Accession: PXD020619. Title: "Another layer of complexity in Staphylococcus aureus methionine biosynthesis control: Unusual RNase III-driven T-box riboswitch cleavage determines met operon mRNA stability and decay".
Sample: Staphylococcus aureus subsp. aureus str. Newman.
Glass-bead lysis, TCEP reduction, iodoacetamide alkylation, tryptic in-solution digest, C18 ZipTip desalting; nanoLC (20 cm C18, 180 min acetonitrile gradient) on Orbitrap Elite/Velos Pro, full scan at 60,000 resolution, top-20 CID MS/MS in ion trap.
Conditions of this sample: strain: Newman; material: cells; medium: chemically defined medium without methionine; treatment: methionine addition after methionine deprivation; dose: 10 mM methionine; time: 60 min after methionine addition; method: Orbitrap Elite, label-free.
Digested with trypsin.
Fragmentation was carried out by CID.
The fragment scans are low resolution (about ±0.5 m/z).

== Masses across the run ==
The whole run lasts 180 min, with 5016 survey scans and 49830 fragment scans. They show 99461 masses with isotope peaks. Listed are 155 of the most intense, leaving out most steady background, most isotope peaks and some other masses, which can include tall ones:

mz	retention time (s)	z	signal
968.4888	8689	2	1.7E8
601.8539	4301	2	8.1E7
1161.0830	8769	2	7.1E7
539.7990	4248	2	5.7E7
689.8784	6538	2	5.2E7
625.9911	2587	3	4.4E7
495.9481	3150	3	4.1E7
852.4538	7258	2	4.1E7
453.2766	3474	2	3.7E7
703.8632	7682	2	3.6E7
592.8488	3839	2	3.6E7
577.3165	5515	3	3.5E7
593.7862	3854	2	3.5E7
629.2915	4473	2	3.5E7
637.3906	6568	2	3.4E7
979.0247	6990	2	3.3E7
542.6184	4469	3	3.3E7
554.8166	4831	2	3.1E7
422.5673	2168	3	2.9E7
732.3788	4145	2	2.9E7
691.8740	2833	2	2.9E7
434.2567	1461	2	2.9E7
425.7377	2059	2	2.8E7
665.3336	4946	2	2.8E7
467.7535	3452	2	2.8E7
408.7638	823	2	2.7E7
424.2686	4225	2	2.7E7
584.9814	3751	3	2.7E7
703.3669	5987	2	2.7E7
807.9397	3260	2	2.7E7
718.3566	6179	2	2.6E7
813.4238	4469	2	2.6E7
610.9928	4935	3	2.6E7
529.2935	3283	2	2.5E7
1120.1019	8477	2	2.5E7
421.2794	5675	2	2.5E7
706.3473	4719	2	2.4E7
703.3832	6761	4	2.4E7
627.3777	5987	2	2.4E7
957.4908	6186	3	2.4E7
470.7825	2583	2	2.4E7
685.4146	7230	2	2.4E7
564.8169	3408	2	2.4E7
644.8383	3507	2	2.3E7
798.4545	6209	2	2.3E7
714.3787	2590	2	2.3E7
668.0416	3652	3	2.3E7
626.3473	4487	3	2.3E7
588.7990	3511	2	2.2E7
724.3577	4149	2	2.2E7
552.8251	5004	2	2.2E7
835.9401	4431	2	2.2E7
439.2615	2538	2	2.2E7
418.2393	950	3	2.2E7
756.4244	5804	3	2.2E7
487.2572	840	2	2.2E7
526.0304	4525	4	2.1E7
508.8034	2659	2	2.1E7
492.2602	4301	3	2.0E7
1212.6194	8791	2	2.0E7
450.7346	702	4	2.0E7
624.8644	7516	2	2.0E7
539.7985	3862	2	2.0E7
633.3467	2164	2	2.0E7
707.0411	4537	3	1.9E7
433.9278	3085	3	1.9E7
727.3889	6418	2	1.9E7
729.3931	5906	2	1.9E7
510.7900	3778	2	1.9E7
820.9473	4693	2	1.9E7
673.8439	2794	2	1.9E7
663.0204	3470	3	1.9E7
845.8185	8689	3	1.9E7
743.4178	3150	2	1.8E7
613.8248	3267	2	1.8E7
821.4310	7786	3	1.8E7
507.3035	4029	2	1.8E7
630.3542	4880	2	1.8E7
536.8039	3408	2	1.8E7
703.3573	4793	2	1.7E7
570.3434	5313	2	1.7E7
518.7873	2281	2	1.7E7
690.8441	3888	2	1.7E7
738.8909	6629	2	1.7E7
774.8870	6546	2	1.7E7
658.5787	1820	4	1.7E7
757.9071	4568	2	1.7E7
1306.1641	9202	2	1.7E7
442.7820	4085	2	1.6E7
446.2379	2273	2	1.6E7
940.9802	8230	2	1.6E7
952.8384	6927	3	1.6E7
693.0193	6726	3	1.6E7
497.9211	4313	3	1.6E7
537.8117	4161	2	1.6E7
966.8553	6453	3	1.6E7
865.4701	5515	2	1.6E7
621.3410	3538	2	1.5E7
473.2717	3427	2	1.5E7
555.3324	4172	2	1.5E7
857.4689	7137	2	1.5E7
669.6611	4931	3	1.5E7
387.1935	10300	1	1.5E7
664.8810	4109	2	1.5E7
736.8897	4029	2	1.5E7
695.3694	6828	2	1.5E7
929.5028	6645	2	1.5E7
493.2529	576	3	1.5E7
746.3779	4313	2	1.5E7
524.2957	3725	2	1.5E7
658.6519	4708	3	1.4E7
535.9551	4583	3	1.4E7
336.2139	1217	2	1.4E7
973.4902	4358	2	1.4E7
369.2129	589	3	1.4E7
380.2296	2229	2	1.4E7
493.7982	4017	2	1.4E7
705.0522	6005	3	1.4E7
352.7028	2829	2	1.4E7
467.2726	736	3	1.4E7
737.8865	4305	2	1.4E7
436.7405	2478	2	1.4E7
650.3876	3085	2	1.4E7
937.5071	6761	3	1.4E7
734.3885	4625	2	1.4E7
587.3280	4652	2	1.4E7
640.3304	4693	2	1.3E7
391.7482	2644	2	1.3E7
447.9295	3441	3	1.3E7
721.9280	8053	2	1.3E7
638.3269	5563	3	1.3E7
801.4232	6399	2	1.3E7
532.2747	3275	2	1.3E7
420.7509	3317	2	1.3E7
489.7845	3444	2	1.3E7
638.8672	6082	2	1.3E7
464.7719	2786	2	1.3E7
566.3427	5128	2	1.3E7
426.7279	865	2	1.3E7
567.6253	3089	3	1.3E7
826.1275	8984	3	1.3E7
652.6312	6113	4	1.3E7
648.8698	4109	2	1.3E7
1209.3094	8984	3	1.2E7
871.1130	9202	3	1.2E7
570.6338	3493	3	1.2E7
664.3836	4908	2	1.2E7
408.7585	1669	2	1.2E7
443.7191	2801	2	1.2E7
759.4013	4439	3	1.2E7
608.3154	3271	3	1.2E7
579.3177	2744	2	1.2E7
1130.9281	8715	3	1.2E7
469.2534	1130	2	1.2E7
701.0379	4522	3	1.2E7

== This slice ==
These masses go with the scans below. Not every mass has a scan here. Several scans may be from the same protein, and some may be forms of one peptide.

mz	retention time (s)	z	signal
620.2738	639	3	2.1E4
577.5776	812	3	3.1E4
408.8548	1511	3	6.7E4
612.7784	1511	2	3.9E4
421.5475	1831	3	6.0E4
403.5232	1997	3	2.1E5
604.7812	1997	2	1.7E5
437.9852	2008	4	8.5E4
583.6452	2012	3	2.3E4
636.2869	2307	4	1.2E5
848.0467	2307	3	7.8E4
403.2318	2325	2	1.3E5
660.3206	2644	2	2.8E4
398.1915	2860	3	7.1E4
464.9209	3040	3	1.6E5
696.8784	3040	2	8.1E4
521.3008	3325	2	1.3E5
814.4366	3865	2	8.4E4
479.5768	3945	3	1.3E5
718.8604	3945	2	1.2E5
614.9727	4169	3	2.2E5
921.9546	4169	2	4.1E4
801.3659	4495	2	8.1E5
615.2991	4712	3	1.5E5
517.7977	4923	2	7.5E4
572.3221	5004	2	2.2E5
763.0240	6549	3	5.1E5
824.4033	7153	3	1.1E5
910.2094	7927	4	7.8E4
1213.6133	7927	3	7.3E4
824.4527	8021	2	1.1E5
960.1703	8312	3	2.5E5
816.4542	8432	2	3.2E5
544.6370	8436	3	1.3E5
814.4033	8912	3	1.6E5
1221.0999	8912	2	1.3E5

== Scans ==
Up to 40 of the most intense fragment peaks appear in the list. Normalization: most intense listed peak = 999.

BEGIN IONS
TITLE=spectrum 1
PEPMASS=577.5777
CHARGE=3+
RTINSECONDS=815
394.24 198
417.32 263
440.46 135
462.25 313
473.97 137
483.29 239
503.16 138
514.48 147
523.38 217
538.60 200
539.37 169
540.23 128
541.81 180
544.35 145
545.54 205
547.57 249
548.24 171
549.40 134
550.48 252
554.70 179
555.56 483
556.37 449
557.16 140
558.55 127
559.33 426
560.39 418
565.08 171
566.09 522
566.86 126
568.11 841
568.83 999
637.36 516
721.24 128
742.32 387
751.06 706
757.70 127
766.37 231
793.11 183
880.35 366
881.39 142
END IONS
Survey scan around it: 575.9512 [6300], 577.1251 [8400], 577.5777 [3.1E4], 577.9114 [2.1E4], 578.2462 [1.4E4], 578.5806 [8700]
Marked peaks:
523.38  y4
637.36  y5
766.37  y6
880.35  y7
514.48  y8(2+)
565.08  y9(2+)
751.06  y12(2+)
483.29  b8(2+)
793.11  b13(2+)
417.32  b7-H2O(2+)
881.39  y7 M+1
Shortlist:
1) TEKEDTM[+15.9949]NENDNFK	0.99
From: Uncharacterized protein (NWMN_0364, A0A0H3K685)

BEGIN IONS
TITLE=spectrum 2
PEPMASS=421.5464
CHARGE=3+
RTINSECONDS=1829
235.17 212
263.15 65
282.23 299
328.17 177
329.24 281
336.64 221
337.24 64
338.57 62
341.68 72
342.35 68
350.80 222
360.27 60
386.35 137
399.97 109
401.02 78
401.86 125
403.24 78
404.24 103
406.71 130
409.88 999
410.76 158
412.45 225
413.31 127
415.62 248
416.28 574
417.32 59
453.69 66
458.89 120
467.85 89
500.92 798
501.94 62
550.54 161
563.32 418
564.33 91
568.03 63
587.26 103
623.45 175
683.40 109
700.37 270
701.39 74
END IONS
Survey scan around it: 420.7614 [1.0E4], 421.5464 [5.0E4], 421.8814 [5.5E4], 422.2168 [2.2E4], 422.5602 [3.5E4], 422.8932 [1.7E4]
Marked peaks:
329.24  y3
416.28  y4
563.32  y5
282.23  y5(2+)
338.57  y6(2+)
568.03  y10(2+)
587.26  b5
700.37  b6
350.80  b6(2+)
467.85  b8(2+)
341.68  b6-H2O(2+)
458.89  b8-H2O(2+)
417.32  y4 M+1
564.33  y5 M+1
701.39  b6 M+1
Shortlist:
1) QSHAYIFSGPR	0.99
From: DNA-directed DNA polymerase (dnaX, A0A0H3K6D2)

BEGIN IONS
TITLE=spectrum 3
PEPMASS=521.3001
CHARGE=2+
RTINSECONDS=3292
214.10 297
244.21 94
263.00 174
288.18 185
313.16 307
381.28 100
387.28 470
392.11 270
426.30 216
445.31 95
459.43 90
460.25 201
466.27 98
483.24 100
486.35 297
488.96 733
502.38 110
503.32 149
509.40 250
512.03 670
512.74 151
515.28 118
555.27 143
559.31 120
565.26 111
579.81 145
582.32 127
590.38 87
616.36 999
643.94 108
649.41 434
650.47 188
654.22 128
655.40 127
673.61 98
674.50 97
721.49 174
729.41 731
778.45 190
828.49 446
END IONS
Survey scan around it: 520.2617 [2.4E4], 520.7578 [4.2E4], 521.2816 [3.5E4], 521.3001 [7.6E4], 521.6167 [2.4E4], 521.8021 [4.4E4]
Marked peaks:
244.21  y2
460.25  y4
559.31  y5
616.36  y6
729.41  y7
828.49  y8
214.10  b2
313.16  b3
426.30  b4
483.24  b5
582.32  b6
466.27  b5-NH3
565.26  b6-NH3
512.03  prec-H2O(2+)
Shortlist:
1) VNVLGVSEPK	0.99
From: Multifunctional fusion protein (secDF, A0A0H3K8W4)

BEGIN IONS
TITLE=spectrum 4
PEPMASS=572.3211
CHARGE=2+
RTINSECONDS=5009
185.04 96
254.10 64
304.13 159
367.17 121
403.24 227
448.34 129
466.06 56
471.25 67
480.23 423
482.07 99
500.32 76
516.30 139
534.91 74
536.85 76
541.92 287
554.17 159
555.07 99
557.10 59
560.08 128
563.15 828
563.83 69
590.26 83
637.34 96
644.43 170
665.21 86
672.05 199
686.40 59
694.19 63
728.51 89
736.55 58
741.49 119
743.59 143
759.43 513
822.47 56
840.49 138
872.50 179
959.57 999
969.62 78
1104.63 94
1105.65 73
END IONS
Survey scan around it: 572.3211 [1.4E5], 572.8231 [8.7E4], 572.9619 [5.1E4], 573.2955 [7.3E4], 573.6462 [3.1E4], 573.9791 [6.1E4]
Marked peaks:
304.13  y2
403.24  y3
516.30  y4
644.43  y5
759.43  y6
872.50  y7
959.57  y8
480.23  y8(2+)
536.85  y9(2+)
185.04  b2
500.32  b5
741.49  b7
840.49  b8
969.62  b9
471.25  y8-H2O(2+)
254.10  b3-H2O
367.17  b4-H2O
822.47  b8-H2O
563.15  prec-H2O(2+)
Shortlist:
1) AISLDQIVER	0.99
From: DNA-directed DNA polymerase (dnaX, A0A0H3K6D2)

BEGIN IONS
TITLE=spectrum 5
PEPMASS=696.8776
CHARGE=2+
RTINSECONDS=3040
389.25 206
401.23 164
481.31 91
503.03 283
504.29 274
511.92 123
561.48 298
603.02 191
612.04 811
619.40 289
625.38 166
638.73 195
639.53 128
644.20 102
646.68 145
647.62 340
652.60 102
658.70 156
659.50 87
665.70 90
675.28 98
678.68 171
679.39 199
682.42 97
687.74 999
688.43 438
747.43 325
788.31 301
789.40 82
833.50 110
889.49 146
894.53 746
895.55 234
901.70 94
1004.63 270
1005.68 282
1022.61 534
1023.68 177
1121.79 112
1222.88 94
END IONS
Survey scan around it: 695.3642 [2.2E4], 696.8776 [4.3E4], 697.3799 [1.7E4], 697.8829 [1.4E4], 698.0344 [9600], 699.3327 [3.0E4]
Marked peaks:
389.25  y3
504.29  y4
619.40  y5
747.43  y6
894.53  y7
1022.61  y8
511.92  y8(2+)
561.48  y9(2+)
612.04  y10(2+)
647.62  y11(2+)
889.49  b8
1004.63  b9
603.02  y10-H2O(2+)
481.31  b5-H2O
503.03  b9(2+) or y8-H2O(2+)
687.74  prec-H2O(2+)
895.55  y7 M+1
1023.68  y8 M+1
Shortlist:
1) VATVQFKDDLTR	0.99
From: Multifunctional fusion protein (secDF, A0A0H3K8W4)

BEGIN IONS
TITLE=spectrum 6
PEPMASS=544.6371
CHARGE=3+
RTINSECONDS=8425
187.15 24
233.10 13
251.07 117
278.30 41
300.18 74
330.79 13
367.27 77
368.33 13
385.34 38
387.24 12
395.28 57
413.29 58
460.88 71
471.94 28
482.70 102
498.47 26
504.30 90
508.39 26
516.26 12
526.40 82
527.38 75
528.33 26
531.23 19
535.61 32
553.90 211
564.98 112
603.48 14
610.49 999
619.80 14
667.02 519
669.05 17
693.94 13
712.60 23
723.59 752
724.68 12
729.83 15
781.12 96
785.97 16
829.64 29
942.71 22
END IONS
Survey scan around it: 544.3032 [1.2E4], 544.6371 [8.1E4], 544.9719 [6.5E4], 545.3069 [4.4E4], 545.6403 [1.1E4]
Marked peaks:
278.30  y2
504.30  y4
460.88  y7(2+)
553.90  y8(2+)
610.49  y9(2+)
667.02  y10(2+)
723.59  y11(2+)
482.70  y11(3+)
781.12  y12(2+)
187.15  b2
300.18  b3
413.29  b4
526.40  b5
712.60  b6
564.98  b9(2+)
395.28  b4-H2O
508.39  b5-H2O
385.34  a4
498.47  a5
Shortlist:
1) ADLLLWFLRPEMK	0.99
From: Coproheme decarboxylase (chdC, A6QEP0)

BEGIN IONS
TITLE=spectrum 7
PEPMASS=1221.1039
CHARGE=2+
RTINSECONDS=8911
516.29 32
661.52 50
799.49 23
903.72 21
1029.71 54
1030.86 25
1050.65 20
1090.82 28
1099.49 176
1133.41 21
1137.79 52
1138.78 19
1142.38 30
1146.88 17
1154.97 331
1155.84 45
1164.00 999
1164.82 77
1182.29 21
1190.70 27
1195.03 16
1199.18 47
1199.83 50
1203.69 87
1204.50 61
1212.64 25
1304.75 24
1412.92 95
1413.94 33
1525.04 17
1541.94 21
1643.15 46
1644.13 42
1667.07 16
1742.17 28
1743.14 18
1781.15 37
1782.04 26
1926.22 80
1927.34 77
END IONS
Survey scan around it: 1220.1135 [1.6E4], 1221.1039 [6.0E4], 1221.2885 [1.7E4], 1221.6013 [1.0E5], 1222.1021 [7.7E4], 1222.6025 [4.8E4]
Marked peaks:
661.52  y6
903.72  y8
1137.79  y10
1412.92  y12
1541.94  y13
1643.15  y14
1742.17  y15
1926.22  y17
1099.49  y19(2+)
1164.00  y20(2+)
516.29  b4
799.49  b7
1029.71  b9
1304.75  b11
1781.15  b15
1154.97  y20-H2O(2+)
1030.86  b9 M+1
1138.78  y10 M+1
1413.94  y12 M+1
1644.13  y14 M+1
1743.14  y15 M+1
1782.04  b15 M+1
1927.34  y17 M+1
Shortlist:
1) DERDALVTEFQSFLENTATVR	0.99
From: Coproheme decarboxylase (chdC, A6QEP0)

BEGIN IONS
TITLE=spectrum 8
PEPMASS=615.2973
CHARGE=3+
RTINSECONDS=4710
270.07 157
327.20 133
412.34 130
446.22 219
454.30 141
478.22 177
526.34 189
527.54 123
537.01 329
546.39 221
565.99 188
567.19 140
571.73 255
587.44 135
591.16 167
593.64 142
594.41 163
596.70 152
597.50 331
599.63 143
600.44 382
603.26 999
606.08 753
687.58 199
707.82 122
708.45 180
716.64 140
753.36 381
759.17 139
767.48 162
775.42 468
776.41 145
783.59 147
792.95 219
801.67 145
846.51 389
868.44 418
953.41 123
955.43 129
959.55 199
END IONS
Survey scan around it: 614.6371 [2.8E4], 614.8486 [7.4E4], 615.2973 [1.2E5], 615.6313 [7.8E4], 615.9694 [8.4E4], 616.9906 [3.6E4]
Marked peaks:
753.36  y6
868.44  y7
955.43  y8
478.22  y8(2+)
599.63  y10(2+)
412.34  b4
775.42  b7
546.39  b10(2+)
565.99  b11-H2O(2+)
776.41  b7 M+1
Shortlist:
1) LKGISFENSN[+0.9840]GEWAYK	0.99
From: Uncharacterized protein (NWMN_0364, A0A0H3K685)

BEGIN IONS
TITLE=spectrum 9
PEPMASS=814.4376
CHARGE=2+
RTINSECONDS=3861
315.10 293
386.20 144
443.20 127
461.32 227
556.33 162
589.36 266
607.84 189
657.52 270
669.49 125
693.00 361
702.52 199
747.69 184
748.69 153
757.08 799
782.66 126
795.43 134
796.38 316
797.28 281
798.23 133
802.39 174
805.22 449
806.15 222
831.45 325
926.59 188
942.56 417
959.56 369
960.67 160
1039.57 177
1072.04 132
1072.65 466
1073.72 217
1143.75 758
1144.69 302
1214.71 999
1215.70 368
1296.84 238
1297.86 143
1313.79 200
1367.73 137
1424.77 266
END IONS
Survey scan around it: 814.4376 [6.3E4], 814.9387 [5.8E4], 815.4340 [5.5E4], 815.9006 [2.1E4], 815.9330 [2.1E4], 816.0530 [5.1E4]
Marked peaks:
461.32  y4
589.36  y5
702.52  y6
831.45  y7
959.56  y8
1072.65  y9
1143.75  y10
1214.71  y11
607.84  y11(2+)
1313.79  y12
657.52  y12(2+)
693.00  y13(2+)
757.08  y14(2+)
315.10  b3
556.33  b6
669.49  b7
926.59  b9
1039.57  b10
1424.77  b13
443.20  y4-H2O
942.56  y8-NH3
1367.73  y13-NH3
386.20  a4
1296.84  b12 or y12-NH3
805.22  prec-H2O(2+)
960.67  y8 M+1
1073.72  y9 M+1
1144.69  y10 M+1
1215.70  y11 M+1
Shortlist:
1) DQAVAALQELKEQGK	0.99
From: Aldo/keto reductase family protein (NWMN_0572, A0A0H3KB88)

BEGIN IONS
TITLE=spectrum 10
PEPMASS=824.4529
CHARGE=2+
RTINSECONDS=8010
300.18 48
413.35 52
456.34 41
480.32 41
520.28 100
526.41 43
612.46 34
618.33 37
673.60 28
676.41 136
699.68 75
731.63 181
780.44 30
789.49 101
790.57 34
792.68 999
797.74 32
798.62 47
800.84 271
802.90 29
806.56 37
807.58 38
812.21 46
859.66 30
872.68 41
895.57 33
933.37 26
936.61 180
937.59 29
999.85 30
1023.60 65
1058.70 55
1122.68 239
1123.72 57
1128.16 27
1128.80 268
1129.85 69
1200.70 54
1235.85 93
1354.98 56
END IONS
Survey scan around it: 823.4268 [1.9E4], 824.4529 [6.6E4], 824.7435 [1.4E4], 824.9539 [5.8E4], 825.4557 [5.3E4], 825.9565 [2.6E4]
Against scan 6, the neutral mass is about 16.00 Da heavier. Shared peaks include that scan's b3, b4 and b5. Moved by the same mass, divided by the ion's charge: that scan's y4 to 520.28, y11(2+) to 731.63.
Marked peaks:
520.28  y4
676.41  y5
789.49  y6
936.61  y7
1122.68  y8
1235.85  y9
731.63  y11(2+)
300.18  b3
413.35  b4
526.41  b5
859.66  b7
1128.80  b9
1354.98  b11
790.57  y6 M+1
937.59  y7 M+1
1123.72  y8 M+1
1129.85  b9 M+1
Shortlist:
1) ADLLLWFLRPEM[+15.9949]K	0.99
From: Coproheme decarboxylase (chdC, A6QEP0)

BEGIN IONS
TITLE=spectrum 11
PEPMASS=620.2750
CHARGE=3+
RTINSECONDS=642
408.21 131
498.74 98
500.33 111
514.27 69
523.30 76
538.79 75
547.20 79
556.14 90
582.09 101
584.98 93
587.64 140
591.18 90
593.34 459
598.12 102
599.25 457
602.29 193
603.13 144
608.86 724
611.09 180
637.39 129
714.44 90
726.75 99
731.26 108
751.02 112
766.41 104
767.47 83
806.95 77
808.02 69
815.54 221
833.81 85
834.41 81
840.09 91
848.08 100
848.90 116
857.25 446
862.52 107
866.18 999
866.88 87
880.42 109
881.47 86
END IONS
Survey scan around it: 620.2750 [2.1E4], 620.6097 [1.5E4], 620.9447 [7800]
Against scan 1, this peptide measures about 128.09 Da heavier. Shared peaks include scan 1's y4, y5, y6, y7, y8(2+) and y12(2+). Shifted by that mass, divided by the ion's charge: that scan's b8(2+) to 547.20 (b9(2+) here), b13(2+) to 857.25 (b14(2+) here).
Marked peaks:
408.21  y3
523.30  y4
637.39  y5
766.41  y6
880.42  y7
514.27  y8(2+)
751.02  y12(2+)
815.54  y13(2+)
866.18  y14(2+)
547.20  b9(2+)
857.25  b14(2+)
848.08  b14-H2O(2+)
Shortlist:
1) KTEKEDTM[+15.9949]NENDNFK	0.99
From: Uncharacterized protein (NWMN_0364, A0A0H3K685)

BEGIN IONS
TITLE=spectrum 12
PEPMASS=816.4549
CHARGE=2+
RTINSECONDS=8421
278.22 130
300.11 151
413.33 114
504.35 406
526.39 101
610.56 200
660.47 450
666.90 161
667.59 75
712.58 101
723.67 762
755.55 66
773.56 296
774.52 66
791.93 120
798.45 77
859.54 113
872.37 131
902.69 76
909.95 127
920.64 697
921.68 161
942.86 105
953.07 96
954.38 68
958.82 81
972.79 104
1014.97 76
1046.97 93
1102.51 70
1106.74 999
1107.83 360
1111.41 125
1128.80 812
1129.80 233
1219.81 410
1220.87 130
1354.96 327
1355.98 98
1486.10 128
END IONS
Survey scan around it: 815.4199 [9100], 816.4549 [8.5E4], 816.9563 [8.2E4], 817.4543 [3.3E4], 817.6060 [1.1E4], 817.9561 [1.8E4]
Same neutral mass as scan 6, in a different charge state and at about the same time. Recurring here: scan 6's b4, b5, b6, y2, y4, y9(2+), y10(2+) and y11(2+).
Marked peaks:
278.22  y2
504.35  y4
660.47  y5
773.56  y6
920.64  y7
1106.74  y8
1219.81  y9
610.56  y9(2+)
666.90  y10(2+)
723.67  y11(2+)
300.11  b3
413.33  b4
526.39  b5
712.58  b6
859.54  b7
972.79  b8
1128.80  b9
1354.96  b11
1486.10  b12
755.55  y6-H2O
902.69  y7-H2O
774.52  y6 M+1
921.68  y7 M+1
1107.83  y8 M+1
1129.80  b9 M+1
1220.87  y9 M+1
1355.98  b11 M+1
Shortlist:
1) ADLLLWFLRPEMK	0.99
From: Coproheme decarboxylase (chdC, A6QEP0)

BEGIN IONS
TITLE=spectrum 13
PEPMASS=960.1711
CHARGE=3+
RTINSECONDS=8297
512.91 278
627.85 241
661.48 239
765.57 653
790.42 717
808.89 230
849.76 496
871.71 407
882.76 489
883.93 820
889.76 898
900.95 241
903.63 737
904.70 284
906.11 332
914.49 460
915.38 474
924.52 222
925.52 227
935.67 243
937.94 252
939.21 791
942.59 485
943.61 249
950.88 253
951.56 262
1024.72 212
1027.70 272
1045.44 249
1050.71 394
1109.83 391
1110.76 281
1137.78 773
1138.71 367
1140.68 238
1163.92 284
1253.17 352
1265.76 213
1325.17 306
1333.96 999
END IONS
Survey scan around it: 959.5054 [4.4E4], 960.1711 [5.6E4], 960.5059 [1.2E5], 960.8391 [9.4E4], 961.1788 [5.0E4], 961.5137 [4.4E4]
Marked peaks:
661.48  y6
790.42  y7
903.63  y8
1050.71  y9
1265.76  y11
1163.92  y20(2+)
1333.96  y23(2+)
889.76  y23(3+)
1024.72  b9
512.91  b9(2+)
915.38  b16(2+)
1045.44  b18(2+)
1109.83  b19(2+)
935.67  b8-H2O
906.11  b16-H2O(2+)
871.71  y15(2+) or b15(2+)
1137.78  b10 or y10
904.70  y8 M+1
Shortlist:
1) IVPKDERDALVTEFQSFLENTATVR	0.45
2) LVPKDERDALVTEFQSFLENTATVR	0.45
I/L variants: identical fragment masses.
From: Coproheme decarboxylase (chdC, A6QEP0)

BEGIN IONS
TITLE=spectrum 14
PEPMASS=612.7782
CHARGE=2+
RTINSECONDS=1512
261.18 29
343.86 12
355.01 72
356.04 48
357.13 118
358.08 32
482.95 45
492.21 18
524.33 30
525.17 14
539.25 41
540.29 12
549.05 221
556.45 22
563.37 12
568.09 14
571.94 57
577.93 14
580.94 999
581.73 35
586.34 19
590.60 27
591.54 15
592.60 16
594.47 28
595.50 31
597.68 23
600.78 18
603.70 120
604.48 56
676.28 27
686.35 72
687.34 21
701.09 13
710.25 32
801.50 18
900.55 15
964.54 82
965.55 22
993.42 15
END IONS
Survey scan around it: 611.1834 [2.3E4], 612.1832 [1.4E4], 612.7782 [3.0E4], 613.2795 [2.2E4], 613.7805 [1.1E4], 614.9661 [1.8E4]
Marked peaks:
686.35  y6
964.54  y8
482.95  y8(2+)
556.45  y9(2+)
261.18  b2
539.25  b4
676.28  b5
993.42  b8
603.70  prec-H2O(2+)
540.29  b4 M+1
687.34  y6 M+1
965.55  y8 M+1
Shortlist:
1) LM[+15.9949]YDHGM[+15.9949]IGR	0.99
From: Coproheme decarboxylase (chdC, A6QEP0)

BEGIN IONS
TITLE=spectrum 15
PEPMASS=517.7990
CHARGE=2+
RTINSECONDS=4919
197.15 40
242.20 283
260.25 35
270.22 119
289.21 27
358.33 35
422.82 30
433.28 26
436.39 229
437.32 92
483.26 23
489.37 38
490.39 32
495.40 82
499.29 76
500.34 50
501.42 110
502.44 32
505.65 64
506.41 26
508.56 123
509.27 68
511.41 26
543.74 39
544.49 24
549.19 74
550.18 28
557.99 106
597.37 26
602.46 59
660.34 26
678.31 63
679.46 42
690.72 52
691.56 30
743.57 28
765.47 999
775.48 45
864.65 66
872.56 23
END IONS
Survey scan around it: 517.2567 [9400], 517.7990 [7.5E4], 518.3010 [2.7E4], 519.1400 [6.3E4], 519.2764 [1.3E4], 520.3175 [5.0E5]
Marked peaks:
260.25  y2
602.46  y5
765.47  y6
864.65  y7
270.22  b2
433.28  b3
660.34  b5
775.48  b6
358.33  y3-NH3
242.20  a2 or y2-H2O
508.56  prec-H2O(2+)
Shortlist:
1) [+57.0215]-LVYNIDLK	0.85
From: Uncharacterized protein (NWMN_0364, A0A0H3K685)

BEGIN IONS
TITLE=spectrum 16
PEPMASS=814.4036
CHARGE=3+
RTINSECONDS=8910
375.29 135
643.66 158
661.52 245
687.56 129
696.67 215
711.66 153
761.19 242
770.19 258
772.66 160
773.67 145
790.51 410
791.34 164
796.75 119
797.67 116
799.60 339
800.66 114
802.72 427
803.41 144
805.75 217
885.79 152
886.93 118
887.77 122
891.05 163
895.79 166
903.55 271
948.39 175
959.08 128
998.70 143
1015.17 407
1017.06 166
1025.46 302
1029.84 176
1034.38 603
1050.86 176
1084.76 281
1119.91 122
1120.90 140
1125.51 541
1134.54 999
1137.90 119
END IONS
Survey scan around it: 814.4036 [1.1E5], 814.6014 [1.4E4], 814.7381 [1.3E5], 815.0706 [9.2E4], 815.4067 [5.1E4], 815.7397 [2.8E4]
The same neutral mass as scan 7, in a different charge state and at about the same time. Recurring here: that scan's b7, y6, y8 and y10.
Marked peaks:
375.29  y3
661.52  y6
790.51  y7
903.55  y8
1050.86  y9
1137.90  y10
799.60  b7
696.67  b12(2+)
770.19  b13(2+)
891.05  b15(2+)
948.39  b16(2+)
998.70  b17(2+)
1034.38  b18(2+)
1084.76  b19(2+)
1134.54  b20(2+)
687.56  b12-H2O(2+)
761.19  b13-H2O(2+)
791.34  y7 M+1
800.66  b7 M+1
Shortlist:
1) DERDALVTEFQSFLENTATVR	0.99
From: Coproheme decarboxylase (chdC, A6QEP0)

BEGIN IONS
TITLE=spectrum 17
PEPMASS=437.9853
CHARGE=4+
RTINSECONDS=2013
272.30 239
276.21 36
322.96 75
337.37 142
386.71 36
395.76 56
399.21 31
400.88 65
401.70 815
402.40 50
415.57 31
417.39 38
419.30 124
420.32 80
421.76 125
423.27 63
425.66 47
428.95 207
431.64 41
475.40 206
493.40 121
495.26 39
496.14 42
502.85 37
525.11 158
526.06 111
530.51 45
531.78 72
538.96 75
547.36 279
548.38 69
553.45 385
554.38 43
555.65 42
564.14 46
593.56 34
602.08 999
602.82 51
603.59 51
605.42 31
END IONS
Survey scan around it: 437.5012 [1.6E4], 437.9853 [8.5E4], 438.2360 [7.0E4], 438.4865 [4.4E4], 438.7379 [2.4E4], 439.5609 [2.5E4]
Marked peaks:
337.37  y5(2+)
475.40  y7(2+)
525.11  y8(2+)
553.45  y9(2+)
602.08  y10(2+)
493.40  y12(3+)
272.30  b2
419.30  b3
547.36  b4
401.70  y10(3+) or y6(2+)
548.38  b4 M+1
Shortlist:
1) RDFKPGVFEENVRR	0.99
From: Aldo/keto reductase family protein (NWMN_0572, A0A0H3KB88)

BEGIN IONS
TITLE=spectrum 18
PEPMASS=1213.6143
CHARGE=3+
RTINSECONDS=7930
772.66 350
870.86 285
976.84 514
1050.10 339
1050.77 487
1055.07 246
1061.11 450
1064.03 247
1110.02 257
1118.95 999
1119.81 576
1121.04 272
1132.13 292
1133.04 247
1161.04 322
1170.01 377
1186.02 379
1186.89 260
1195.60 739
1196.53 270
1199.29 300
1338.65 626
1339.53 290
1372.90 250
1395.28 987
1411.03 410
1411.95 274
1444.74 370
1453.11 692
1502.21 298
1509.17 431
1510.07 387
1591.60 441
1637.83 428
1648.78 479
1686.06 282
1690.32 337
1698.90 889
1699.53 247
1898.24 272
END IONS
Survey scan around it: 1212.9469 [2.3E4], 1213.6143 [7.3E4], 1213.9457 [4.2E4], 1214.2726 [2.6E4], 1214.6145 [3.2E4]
Marked peaks:
772.66  y7
1186.02  y11
1411.03  y13
870.86  y16(2+)
1050.77  y19(2+)
1338.65  y23(2+)
1395.28  y24(2+)
1453.11  y25(2+)
1061.11  y27(3+)
1648.78  y28(2+)
1698.90  y29(2+)
1686.06  b13
1898.24  b15
1064.03  b17(2+)
1055.07  b17-H2O(2+) or y27-H2O(3+)
1186.89  y11 M+1
1411.95  y13 M+1
Shortlist:
1) LQTDYIDLYYIHFPDDNTPKDQAVAALQELK selected as M+1	0.90
From: Aldo/keto reductase family protein (NWMN_0572, A0A0H3KB88) (or a close relative)

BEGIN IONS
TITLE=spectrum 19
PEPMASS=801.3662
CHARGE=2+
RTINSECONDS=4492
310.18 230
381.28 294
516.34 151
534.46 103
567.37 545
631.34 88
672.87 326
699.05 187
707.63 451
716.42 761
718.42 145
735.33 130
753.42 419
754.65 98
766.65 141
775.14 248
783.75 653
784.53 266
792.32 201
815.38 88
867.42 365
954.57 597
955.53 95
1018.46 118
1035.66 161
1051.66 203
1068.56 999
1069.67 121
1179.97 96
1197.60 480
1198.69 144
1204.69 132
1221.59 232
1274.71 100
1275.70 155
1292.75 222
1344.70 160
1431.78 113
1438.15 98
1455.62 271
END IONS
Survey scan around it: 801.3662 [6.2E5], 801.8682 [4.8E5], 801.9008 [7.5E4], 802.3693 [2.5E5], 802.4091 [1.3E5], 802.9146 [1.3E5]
Marked peaks:
310.18  y2
381.28  y3
567.37  y4
753.42  y6
867.42  y7
954.57  y8
1068.56  y9
1197.60  y10
1344.70  y11
672.87  y11(2+)
1431.78  y12
716.42  y12(2+)
534.46  b5
735.33  b7
1221.59  b11
1292.75  b12
1455.62  b13
516.34  b5-H2O
631.34  b6-NH3
718.42  b7-NH3
1018.46  b10-NH3
1274.71  b12-H2O
792.32  prec-H2O(2+)
955.53  y8 M+1
1069.67  y9 M+1
1198.69  y10 M+1
Shortlist:
1) GISFENSNGEWAYK	0.99
From: Uncharacterized protein (NWMN_0364, A0A0H3K685)

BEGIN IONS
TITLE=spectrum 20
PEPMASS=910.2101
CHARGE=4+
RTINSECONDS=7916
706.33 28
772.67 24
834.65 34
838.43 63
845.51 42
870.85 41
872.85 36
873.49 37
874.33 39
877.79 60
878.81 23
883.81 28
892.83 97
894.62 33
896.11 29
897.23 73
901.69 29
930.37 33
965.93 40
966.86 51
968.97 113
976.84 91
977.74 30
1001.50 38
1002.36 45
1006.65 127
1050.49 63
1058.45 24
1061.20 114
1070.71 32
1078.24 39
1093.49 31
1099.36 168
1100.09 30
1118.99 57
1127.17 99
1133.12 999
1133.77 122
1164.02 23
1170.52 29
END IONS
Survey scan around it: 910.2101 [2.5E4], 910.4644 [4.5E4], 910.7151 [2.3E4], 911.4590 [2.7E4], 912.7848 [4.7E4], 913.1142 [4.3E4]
Marked peaks:
1070.71  y10
976.84  y18(2+)
1050.49  y19(2+)
892.83  y23(3+)
968.97  y25(3+)
1061.20  y27(3+)
1099.36  y28(3+)
1133.12  y29(3+)
1006.65  b16(2+) or y26(3+)
1127.17  b29(3+) or y29-H2O(3+)
Shortlist:
1) LQTDYIDLYYIHFPDNN[+0.9840]TPKDQAVAALQELK	0.15
2) LQTDYIDLYYIHFPDN[+0.9840]NTPKDQAVAALQELK	0.15
3) LQTDYIDLYYIHFPDNNTPKDQ[+0.9840]AVAALQELK	0.10
4) LQTDYIDLYYIHFPDNNTPKDQAVAALQELK selected as M+1	0.10
From: Aldo/keto reductase family protein (NWMN_0572, A0A0H3KB88), if the peptide is right

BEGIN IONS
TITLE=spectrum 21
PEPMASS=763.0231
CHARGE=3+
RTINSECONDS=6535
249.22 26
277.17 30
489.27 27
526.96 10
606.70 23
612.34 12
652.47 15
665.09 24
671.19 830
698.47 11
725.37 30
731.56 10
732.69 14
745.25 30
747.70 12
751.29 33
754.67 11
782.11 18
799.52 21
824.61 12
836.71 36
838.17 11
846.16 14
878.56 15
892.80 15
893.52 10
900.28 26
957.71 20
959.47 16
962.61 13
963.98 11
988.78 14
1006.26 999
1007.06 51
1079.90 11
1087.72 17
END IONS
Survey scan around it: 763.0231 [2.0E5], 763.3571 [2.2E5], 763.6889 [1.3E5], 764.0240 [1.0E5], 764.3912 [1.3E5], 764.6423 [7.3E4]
Marked peaks:
489.27  y4
799.52  y6
836.71  y13(2+)
1006.26  y16(2+)
671.19  y16(3+)
725.37  y17(3+)
277.17  b2
900.28  b14(2+)
249.22  a2
Shortlist:
1) LYPELPHSDYIC[+57.0215]FYPMNK	0.99
From: Coproheme decarboxylase (chdC, A6QEP0)

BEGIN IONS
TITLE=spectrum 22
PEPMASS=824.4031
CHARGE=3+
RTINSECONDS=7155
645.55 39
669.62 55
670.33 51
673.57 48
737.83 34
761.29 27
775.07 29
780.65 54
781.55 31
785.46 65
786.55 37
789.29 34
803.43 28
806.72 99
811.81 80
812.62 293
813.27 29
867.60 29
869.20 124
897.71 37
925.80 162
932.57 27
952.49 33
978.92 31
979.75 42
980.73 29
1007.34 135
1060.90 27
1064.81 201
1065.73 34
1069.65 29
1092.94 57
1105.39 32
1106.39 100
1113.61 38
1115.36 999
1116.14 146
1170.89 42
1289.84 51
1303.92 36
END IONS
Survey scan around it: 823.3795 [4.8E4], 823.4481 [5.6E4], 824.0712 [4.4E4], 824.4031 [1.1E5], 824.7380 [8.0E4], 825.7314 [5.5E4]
Marked peaks:
785.46  y7
932.57  y8
1069.65  y9
673.57  y11(2+)
869.20  y14(2+)
925.80  y15(2+)
1007.34  y16(2+)
1064.81  y17(2+)
1115.36  y18(2+)
670.33  y6-H2O
1106.39  y18-H2O(2+) or y18-NH3(2+)
786.55  y7 M+1
Shortlist:
1) LQTDYIDLYYIHFPDNNTPK selected as M+1	0.85
2) LQTDYIDLYYIHFPDDNTPK	0.05
The fragments do not clearly separate these candidates.

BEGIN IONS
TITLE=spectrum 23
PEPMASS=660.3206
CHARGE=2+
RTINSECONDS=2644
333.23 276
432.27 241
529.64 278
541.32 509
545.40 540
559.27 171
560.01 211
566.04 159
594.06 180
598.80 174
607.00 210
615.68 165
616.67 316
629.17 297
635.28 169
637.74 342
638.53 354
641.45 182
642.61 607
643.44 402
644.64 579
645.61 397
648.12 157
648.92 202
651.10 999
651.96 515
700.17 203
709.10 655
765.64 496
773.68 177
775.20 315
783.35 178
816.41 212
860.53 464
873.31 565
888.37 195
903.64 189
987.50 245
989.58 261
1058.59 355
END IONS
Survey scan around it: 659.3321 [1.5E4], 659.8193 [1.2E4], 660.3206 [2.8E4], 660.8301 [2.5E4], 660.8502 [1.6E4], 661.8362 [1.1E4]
Marked peaks:
333.23  y3
432.27  y4
545.40  y5
644.64  y6
860.53  y8
989.58  y9
888.37  b8
987.50  b9
1058.59  b10
651.10  prec-H2O(2+)
Shortlist:
1) SGE[+57.0215]ESEVLVADK	0.20
2) [+57.0215]-SGEESEVLVADK	0.15
Localization is not certain.
From: Uncharacterized protein (NWMN_0364, A0A0H3K685), if the peptide is right

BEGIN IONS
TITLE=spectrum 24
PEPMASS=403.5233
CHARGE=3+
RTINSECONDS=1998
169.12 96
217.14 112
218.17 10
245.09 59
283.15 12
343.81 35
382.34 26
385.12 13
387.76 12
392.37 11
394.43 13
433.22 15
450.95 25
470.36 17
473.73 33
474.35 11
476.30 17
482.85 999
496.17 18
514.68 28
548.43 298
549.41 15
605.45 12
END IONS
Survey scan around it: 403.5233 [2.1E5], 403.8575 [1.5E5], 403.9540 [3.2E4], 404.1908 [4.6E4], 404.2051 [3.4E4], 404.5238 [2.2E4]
Against scan 14, the neutral mass is about 15.99 Da lighter. Shared peaks include scan 14's y8(2+). Moved by the same mass, divided by the ion's charge: that scan's b2 to 245.09, y9(2+) to 548.43.
Marked peaks:
343.81  y6(2+)
482.85  y8(2+)
548.43  y9(2+)
245.09  b2
473.73  y8-H2O(2+)
217.14  a2
Shortlist:
1) LMYDHGM[+15.9949]IGR	0.90
From: Coproheme decarboxylase (chdC, A6QEP0)

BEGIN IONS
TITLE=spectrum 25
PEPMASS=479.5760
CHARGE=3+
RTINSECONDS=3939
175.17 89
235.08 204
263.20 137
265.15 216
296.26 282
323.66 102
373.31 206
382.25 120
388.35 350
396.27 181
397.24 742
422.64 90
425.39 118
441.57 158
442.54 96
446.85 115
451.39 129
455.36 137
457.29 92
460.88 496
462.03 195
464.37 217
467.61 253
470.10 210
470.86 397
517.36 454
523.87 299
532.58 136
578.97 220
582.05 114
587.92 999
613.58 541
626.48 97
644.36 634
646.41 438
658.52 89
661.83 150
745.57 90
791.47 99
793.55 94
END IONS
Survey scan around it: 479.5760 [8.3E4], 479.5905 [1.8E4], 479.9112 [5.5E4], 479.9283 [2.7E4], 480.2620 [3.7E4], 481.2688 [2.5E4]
Marked peaks:
175.17  y1
388.35  y3
517.36  y4
646.41  y5
793.55  y6
397.24  y6(2+)
446.85  y7(2+)
523.87  y9(2+)
587.92  y10(2+)
441.57  y11(3+)
263.20  b2
644.36  b6
791.47  b7
396.27  b7(2+)
460.88  b8(2+)
373.31  b3-H2O
Shortlist:
1) DFKPGVFEENVR	0.99
From: Aldo/keto reductase family protein (NWMN_0572, A0A0H3KB88)

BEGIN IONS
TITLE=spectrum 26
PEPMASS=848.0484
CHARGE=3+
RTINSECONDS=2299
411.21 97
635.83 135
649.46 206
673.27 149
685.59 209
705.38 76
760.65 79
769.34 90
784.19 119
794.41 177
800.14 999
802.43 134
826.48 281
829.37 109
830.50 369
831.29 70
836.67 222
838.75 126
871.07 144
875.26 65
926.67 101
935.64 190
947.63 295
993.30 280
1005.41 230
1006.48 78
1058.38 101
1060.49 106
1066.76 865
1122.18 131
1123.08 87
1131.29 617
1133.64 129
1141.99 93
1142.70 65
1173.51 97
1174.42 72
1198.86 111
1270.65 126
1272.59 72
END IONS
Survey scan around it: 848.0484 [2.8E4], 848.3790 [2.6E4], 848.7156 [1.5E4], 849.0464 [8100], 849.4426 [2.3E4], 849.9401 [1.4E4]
Marked peaks:
649.46  y5
1005.41  y8
1133.64  y9
1270.65  y10
635.83  y10(2+)
685.59  y11(2+)
871.07  y14(2+)
935.64  y15(2+)
993.30  y16(2+)
1066.76  y17(2+)
1131.29  y18(2+)
800.14  y19(3+)
829.37  y20(3+)
411.21  b4
673.27  b6
802.43  b7
1173.51  b10
1272.59  b11
705.38  b12(2+)
769.34  b13(2+)
826.48  b14(2+)
947.63  b16(2+)
1060.49  b18(2+)
1141.99  b19(2+)
1198.86  b20(2+)
926.67  y15-H2O(2+)
1122.18  y18-H2O(2+)
1006.48  y8 M+1
1174.42  b10 M+1
Shortlist:
1) GSHEFDENQEVHQNNQPEYLK	0.99
From: Aldo/keto reductase family protein (NWMN_0572, A0A0H3KB88)

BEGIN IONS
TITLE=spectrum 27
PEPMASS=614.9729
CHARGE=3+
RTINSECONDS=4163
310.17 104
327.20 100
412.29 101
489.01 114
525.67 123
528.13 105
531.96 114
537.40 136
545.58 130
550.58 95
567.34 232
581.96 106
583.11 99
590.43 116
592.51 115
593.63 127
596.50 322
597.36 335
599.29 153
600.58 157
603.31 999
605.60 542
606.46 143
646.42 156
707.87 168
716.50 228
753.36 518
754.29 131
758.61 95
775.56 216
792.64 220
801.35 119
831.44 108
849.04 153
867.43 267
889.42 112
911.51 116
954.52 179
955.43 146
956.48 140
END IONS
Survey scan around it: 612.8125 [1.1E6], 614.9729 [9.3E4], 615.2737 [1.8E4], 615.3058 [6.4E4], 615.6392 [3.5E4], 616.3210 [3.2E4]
Compared with scan 8, the neutral mass is about 0.97 Da lighter. The peaks in common include that scan's b4, b7, y6 and y10(2+).
Marked peaks:
310.17  y2
567.34  y4
753.36  y6
867.43  y7
954.52  y8
599.29  y10(2+)
716.50  y12(2+)
801.35  y14(2+)
412.29  b4
646.42  b6
775.56  b7
889.42  b8
489.01  b9(2+)
849.04  b15(2+)
754.29  y6 M+1
Shortlist:
1) LKGISFENSNGEWAYK	0.99
From: Uncharacterized protein (NWMN_0364, A0A0H3K685)

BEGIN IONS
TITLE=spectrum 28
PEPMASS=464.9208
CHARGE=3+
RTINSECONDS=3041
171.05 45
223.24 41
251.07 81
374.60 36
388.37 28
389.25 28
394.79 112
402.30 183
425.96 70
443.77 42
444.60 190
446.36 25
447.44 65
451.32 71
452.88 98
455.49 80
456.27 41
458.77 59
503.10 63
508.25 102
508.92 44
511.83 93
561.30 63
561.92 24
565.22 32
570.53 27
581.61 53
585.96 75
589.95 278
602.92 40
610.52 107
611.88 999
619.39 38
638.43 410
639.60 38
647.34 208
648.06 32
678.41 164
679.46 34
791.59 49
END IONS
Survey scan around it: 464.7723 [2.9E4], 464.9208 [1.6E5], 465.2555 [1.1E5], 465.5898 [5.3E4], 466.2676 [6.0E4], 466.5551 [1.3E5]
Same neutral mass as scan 5, in a different charge state and at about the same time. The peaks in common include that scan's y3, y5, y8(2+), y9(2+), y10(2+) and y11(2+).
Marked peaks:
389.25  y3
619.39  y5
511.83  y8(2+)
561.30  y9(2+)
611.88  y10(2+)
647.34  y11(2+)
171.05  b2
638.43  y11-H2O(2+)
Shortlist:
1) VATVQFKDDLTR	0.99
From: Multifunctional fusion protein (secDF, A0A0H3K8W4)

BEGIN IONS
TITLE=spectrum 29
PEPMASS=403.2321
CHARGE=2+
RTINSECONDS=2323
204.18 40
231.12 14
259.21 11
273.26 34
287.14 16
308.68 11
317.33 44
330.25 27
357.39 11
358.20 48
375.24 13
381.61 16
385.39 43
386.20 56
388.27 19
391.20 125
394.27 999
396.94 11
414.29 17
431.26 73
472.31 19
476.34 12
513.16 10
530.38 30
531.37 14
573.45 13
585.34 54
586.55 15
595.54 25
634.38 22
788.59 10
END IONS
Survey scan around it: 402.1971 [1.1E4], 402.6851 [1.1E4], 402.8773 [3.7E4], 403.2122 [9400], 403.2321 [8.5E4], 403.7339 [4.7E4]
Marked peaks:
204.18  y2
317.33  y3
431.26  y4
530.38  y5
358.20  b3-NH3
585.34  b5-NH3
394.27  prec-H2O(2+)
531.37  y5 M+1
Shortlist:
1) QFVNLGK	0.85
From: Aldo/keto reductase family protein (NWMN_0572, A0A0H3KB88)

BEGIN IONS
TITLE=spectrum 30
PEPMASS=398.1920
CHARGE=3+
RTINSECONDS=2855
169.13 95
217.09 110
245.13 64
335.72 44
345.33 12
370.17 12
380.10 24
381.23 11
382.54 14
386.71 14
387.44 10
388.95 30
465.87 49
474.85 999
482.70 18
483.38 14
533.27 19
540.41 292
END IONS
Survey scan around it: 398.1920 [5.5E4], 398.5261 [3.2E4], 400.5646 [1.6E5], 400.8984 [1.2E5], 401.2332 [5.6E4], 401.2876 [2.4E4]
Relative to scan 24, this peptide measures about 15.99 Da lighter. The peaks in common include scan 24's b2. Shifted by that mass, divided by the ion's charge: that scan's y6(2+) to 335.72, y8(2+) to 474.85, y9(2+) to 540.41.
Marked peaks:
335.72  y6(2+)
474.85  y8(2+)
540.41  y9(2+)
245.13  b2
465.87  y8-H2O(2+)
217.09  a2
380.10  a3
Shortlist:
1) LMYDHGMIGR	0.99
From: Coproheme decarboxylase (chdC, A6QEP0)

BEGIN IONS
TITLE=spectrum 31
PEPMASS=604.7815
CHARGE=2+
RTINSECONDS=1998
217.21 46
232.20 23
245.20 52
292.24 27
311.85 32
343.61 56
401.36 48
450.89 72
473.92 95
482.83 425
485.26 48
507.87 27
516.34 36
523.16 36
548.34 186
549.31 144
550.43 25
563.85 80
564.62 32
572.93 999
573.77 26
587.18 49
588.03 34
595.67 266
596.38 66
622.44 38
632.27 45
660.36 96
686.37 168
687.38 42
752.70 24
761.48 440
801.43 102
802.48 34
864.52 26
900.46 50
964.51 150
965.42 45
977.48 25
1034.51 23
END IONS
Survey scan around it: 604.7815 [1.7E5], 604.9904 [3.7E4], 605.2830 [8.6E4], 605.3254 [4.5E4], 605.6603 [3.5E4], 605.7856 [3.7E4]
The same neutral mass as scan 24, at another charge and at about the same time. Recurring here: scan 24's b2, y8(2+) and y9(2+).
Marked peaks:
232.20  y2
549.31  y5
686.37  y6
801.43  y7
401.36  y7(2+)
964.51  y8
482.83  y8(2+)
548.34  y9(2+)
245.20  b2
523.16  b4
660.36  b5
864.52  b7
977.48  b8
1034.51  b9
473.92  y8-H2O(2+)
217.21  a2
595.67  prec-H2O(2+)
550.43  y5 M+1
687.38  y6 M+1
802.48  y7 M+1
965.42  y8 M+1
Shortlist:
1) LMYDHGM[+15.9949]IGR	0.99
From: Coproheme decarboxylase (chdC, A6QEP0)

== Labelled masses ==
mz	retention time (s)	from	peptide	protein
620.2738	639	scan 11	KTEKEDTM[+15.9949]NENDNFK	Uncharacterized protein (A0A0H3K685)
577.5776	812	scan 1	TEKEDTM[+15.9949]NENDNFK	Uncharacterized protein (A0A0H3K685)
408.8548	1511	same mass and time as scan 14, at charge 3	LM[+15.9949]YDHGM[+15.9949]IGR	chdC
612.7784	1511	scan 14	LM[+15.9949]YDHGM[+15.9949]IGR	chdC
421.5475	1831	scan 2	QSHAYIFSGPR	dnaX
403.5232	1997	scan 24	LMYDHGM[+15.9949]IGR	chdC
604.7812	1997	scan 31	LMYDHGM[+15.9949]IGR	chdC
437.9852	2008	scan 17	RDFKPGVFEENVRR	Aldo/keto reductase family protein (A0A0H3KB88)
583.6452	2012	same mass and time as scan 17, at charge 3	RDFKPGVFEENVRR	Aldo/keto reductase family protein (A0A0H3KB88)
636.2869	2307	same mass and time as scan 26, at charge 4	GSHEFDENQEVHQNNQPEYLK	Aldo/keto reductase family protein (A0A0H3KB88)
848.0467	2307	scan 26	GSHEFDENQEVHQNNQPEYLK	Aldo/keto reductase family protein (A0A0H3KB88)
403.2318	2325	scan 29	QFVNLGK	Aldo/keto reductase family protein (A0A0H3KB88)
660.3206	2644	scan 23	SGE[+57.0215]ESEVLVADK (only a guess)	Uncharacterized protein (A0A0H3K685), if the peptide is right
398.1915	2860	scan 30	LMYDHGMIGR	chdC
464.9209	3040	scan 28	VATVQFKDDLTR	secDF
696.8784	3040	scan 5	VATVQFKDDLTR	secDF
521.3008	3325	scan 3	VNVLGVSEPK	secDF
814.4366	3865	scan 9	DQAVAALQELKEQGK	Aldo/keto reductase family protein (A0A0H3KB88)
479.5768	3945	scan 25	DFKPGVFEENVR	Aldo/keto reductase family protein (A0A0H3KB88)
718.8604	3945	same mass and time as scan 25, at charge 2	DFKPGVFEENVR	Aldo/keto reductase family protein (A0A0H3KB88)
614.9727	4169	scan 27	LKGISFENSNGEWAYK	Uncharacterized protein (A0A0H3K685)
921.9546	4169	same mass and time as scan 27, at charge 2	LKGISFENSNGEWAYK	Uncharacterized protein (A0A0H3K685)
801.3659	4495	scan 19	GISFENSNGEWAYK	Uncharacterized protein (A0A0H3K685)
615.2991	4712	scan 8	LKGISFENSN[+0.9840]GEWAYK	Uncharacterized protein (A0A0H3K685)
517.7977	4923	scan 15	[+57.0215]-LVYNIDLK	Uncharacterized protein (A0A0H3K685)
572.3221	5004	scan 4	AISLDQIVER	dnaX
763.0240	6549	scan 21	LYPELPHSDYIC[+57.0215]FYPMNK	chdC
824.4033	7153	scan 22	LQTDYIDLYYIHFPDNNTPK selected as M+1	-
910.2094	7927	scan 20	LQTDYIDLYYIHFPDNN[+0.9840]TPKDQAVAALQELK (only a guess)	Aldo/keto reductase family protein (A0A0H3KB88), if the peptide is right
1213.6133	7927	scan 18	LQTDYIDLYYIHFPDDNTPKDQAVAALQELK selected as M+1	Aldo/keto reductase family protein (A0A0H3KB88) (or a close relative)
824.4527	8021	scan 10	ADLLLWFLRPEM[+15.9949]K	chdC
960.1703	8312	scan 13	IVPKDERDALVTEFQSFLENTATVR (I or L uncertain)	chdC
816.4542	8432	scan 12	ADLLLWFLRPEMK	chdC
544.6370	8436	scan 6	ADLLLWFLRPEMK	chdC
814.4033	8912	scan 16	DERDALVTEFQSFLENTATVR	chdC
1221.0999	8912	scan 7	DERDALVTEFQSFLENTATVR	chdC

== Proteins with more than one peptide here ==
- Scans 1, 8, 11, 15, 19 and 27: 5 peptides of Uncharacterized protein (NWMN_0364, A0A0H3K685). These scans cover residues 71-86, 111-125 and 159-166 of its 190 residues. Scan 23 may belong here too.
- Scans 2 and 4: 2 peptides of DNA-directed DNA polymerase (dnaX, A0A0H3K6D2). These scans cover residues 37-47 and 177-186 of its 565 residues.
- Scans 3, 5 and 28: 2 peptides of Multifunctional fusion protein (secDF, A0A0H3K8W4). These scans cover residues 73-82 and 528-539 of its 759 residues.
- Scans 6, 7, 10, 12, 13, 14, 16, 21, 24, 30 and 31: 5 peptides of Coproheme decarboxylase (chdC, A6QEP0). These scans cover residues 27-51, 68-80, 132-149 and 168-177 of its 250 residues.
- Scans 9, 17, 18, 25, 26 and 29: 6 peptides of Aldo/keto reductase family protein (NWMN_0572, A0A0H3KB88). These scans cover residues 3-9, 86-106, 116-150 and 230-243 of its 312 residues. 1 of the peptides could also come from a close relative. Scan 20 may belong here too.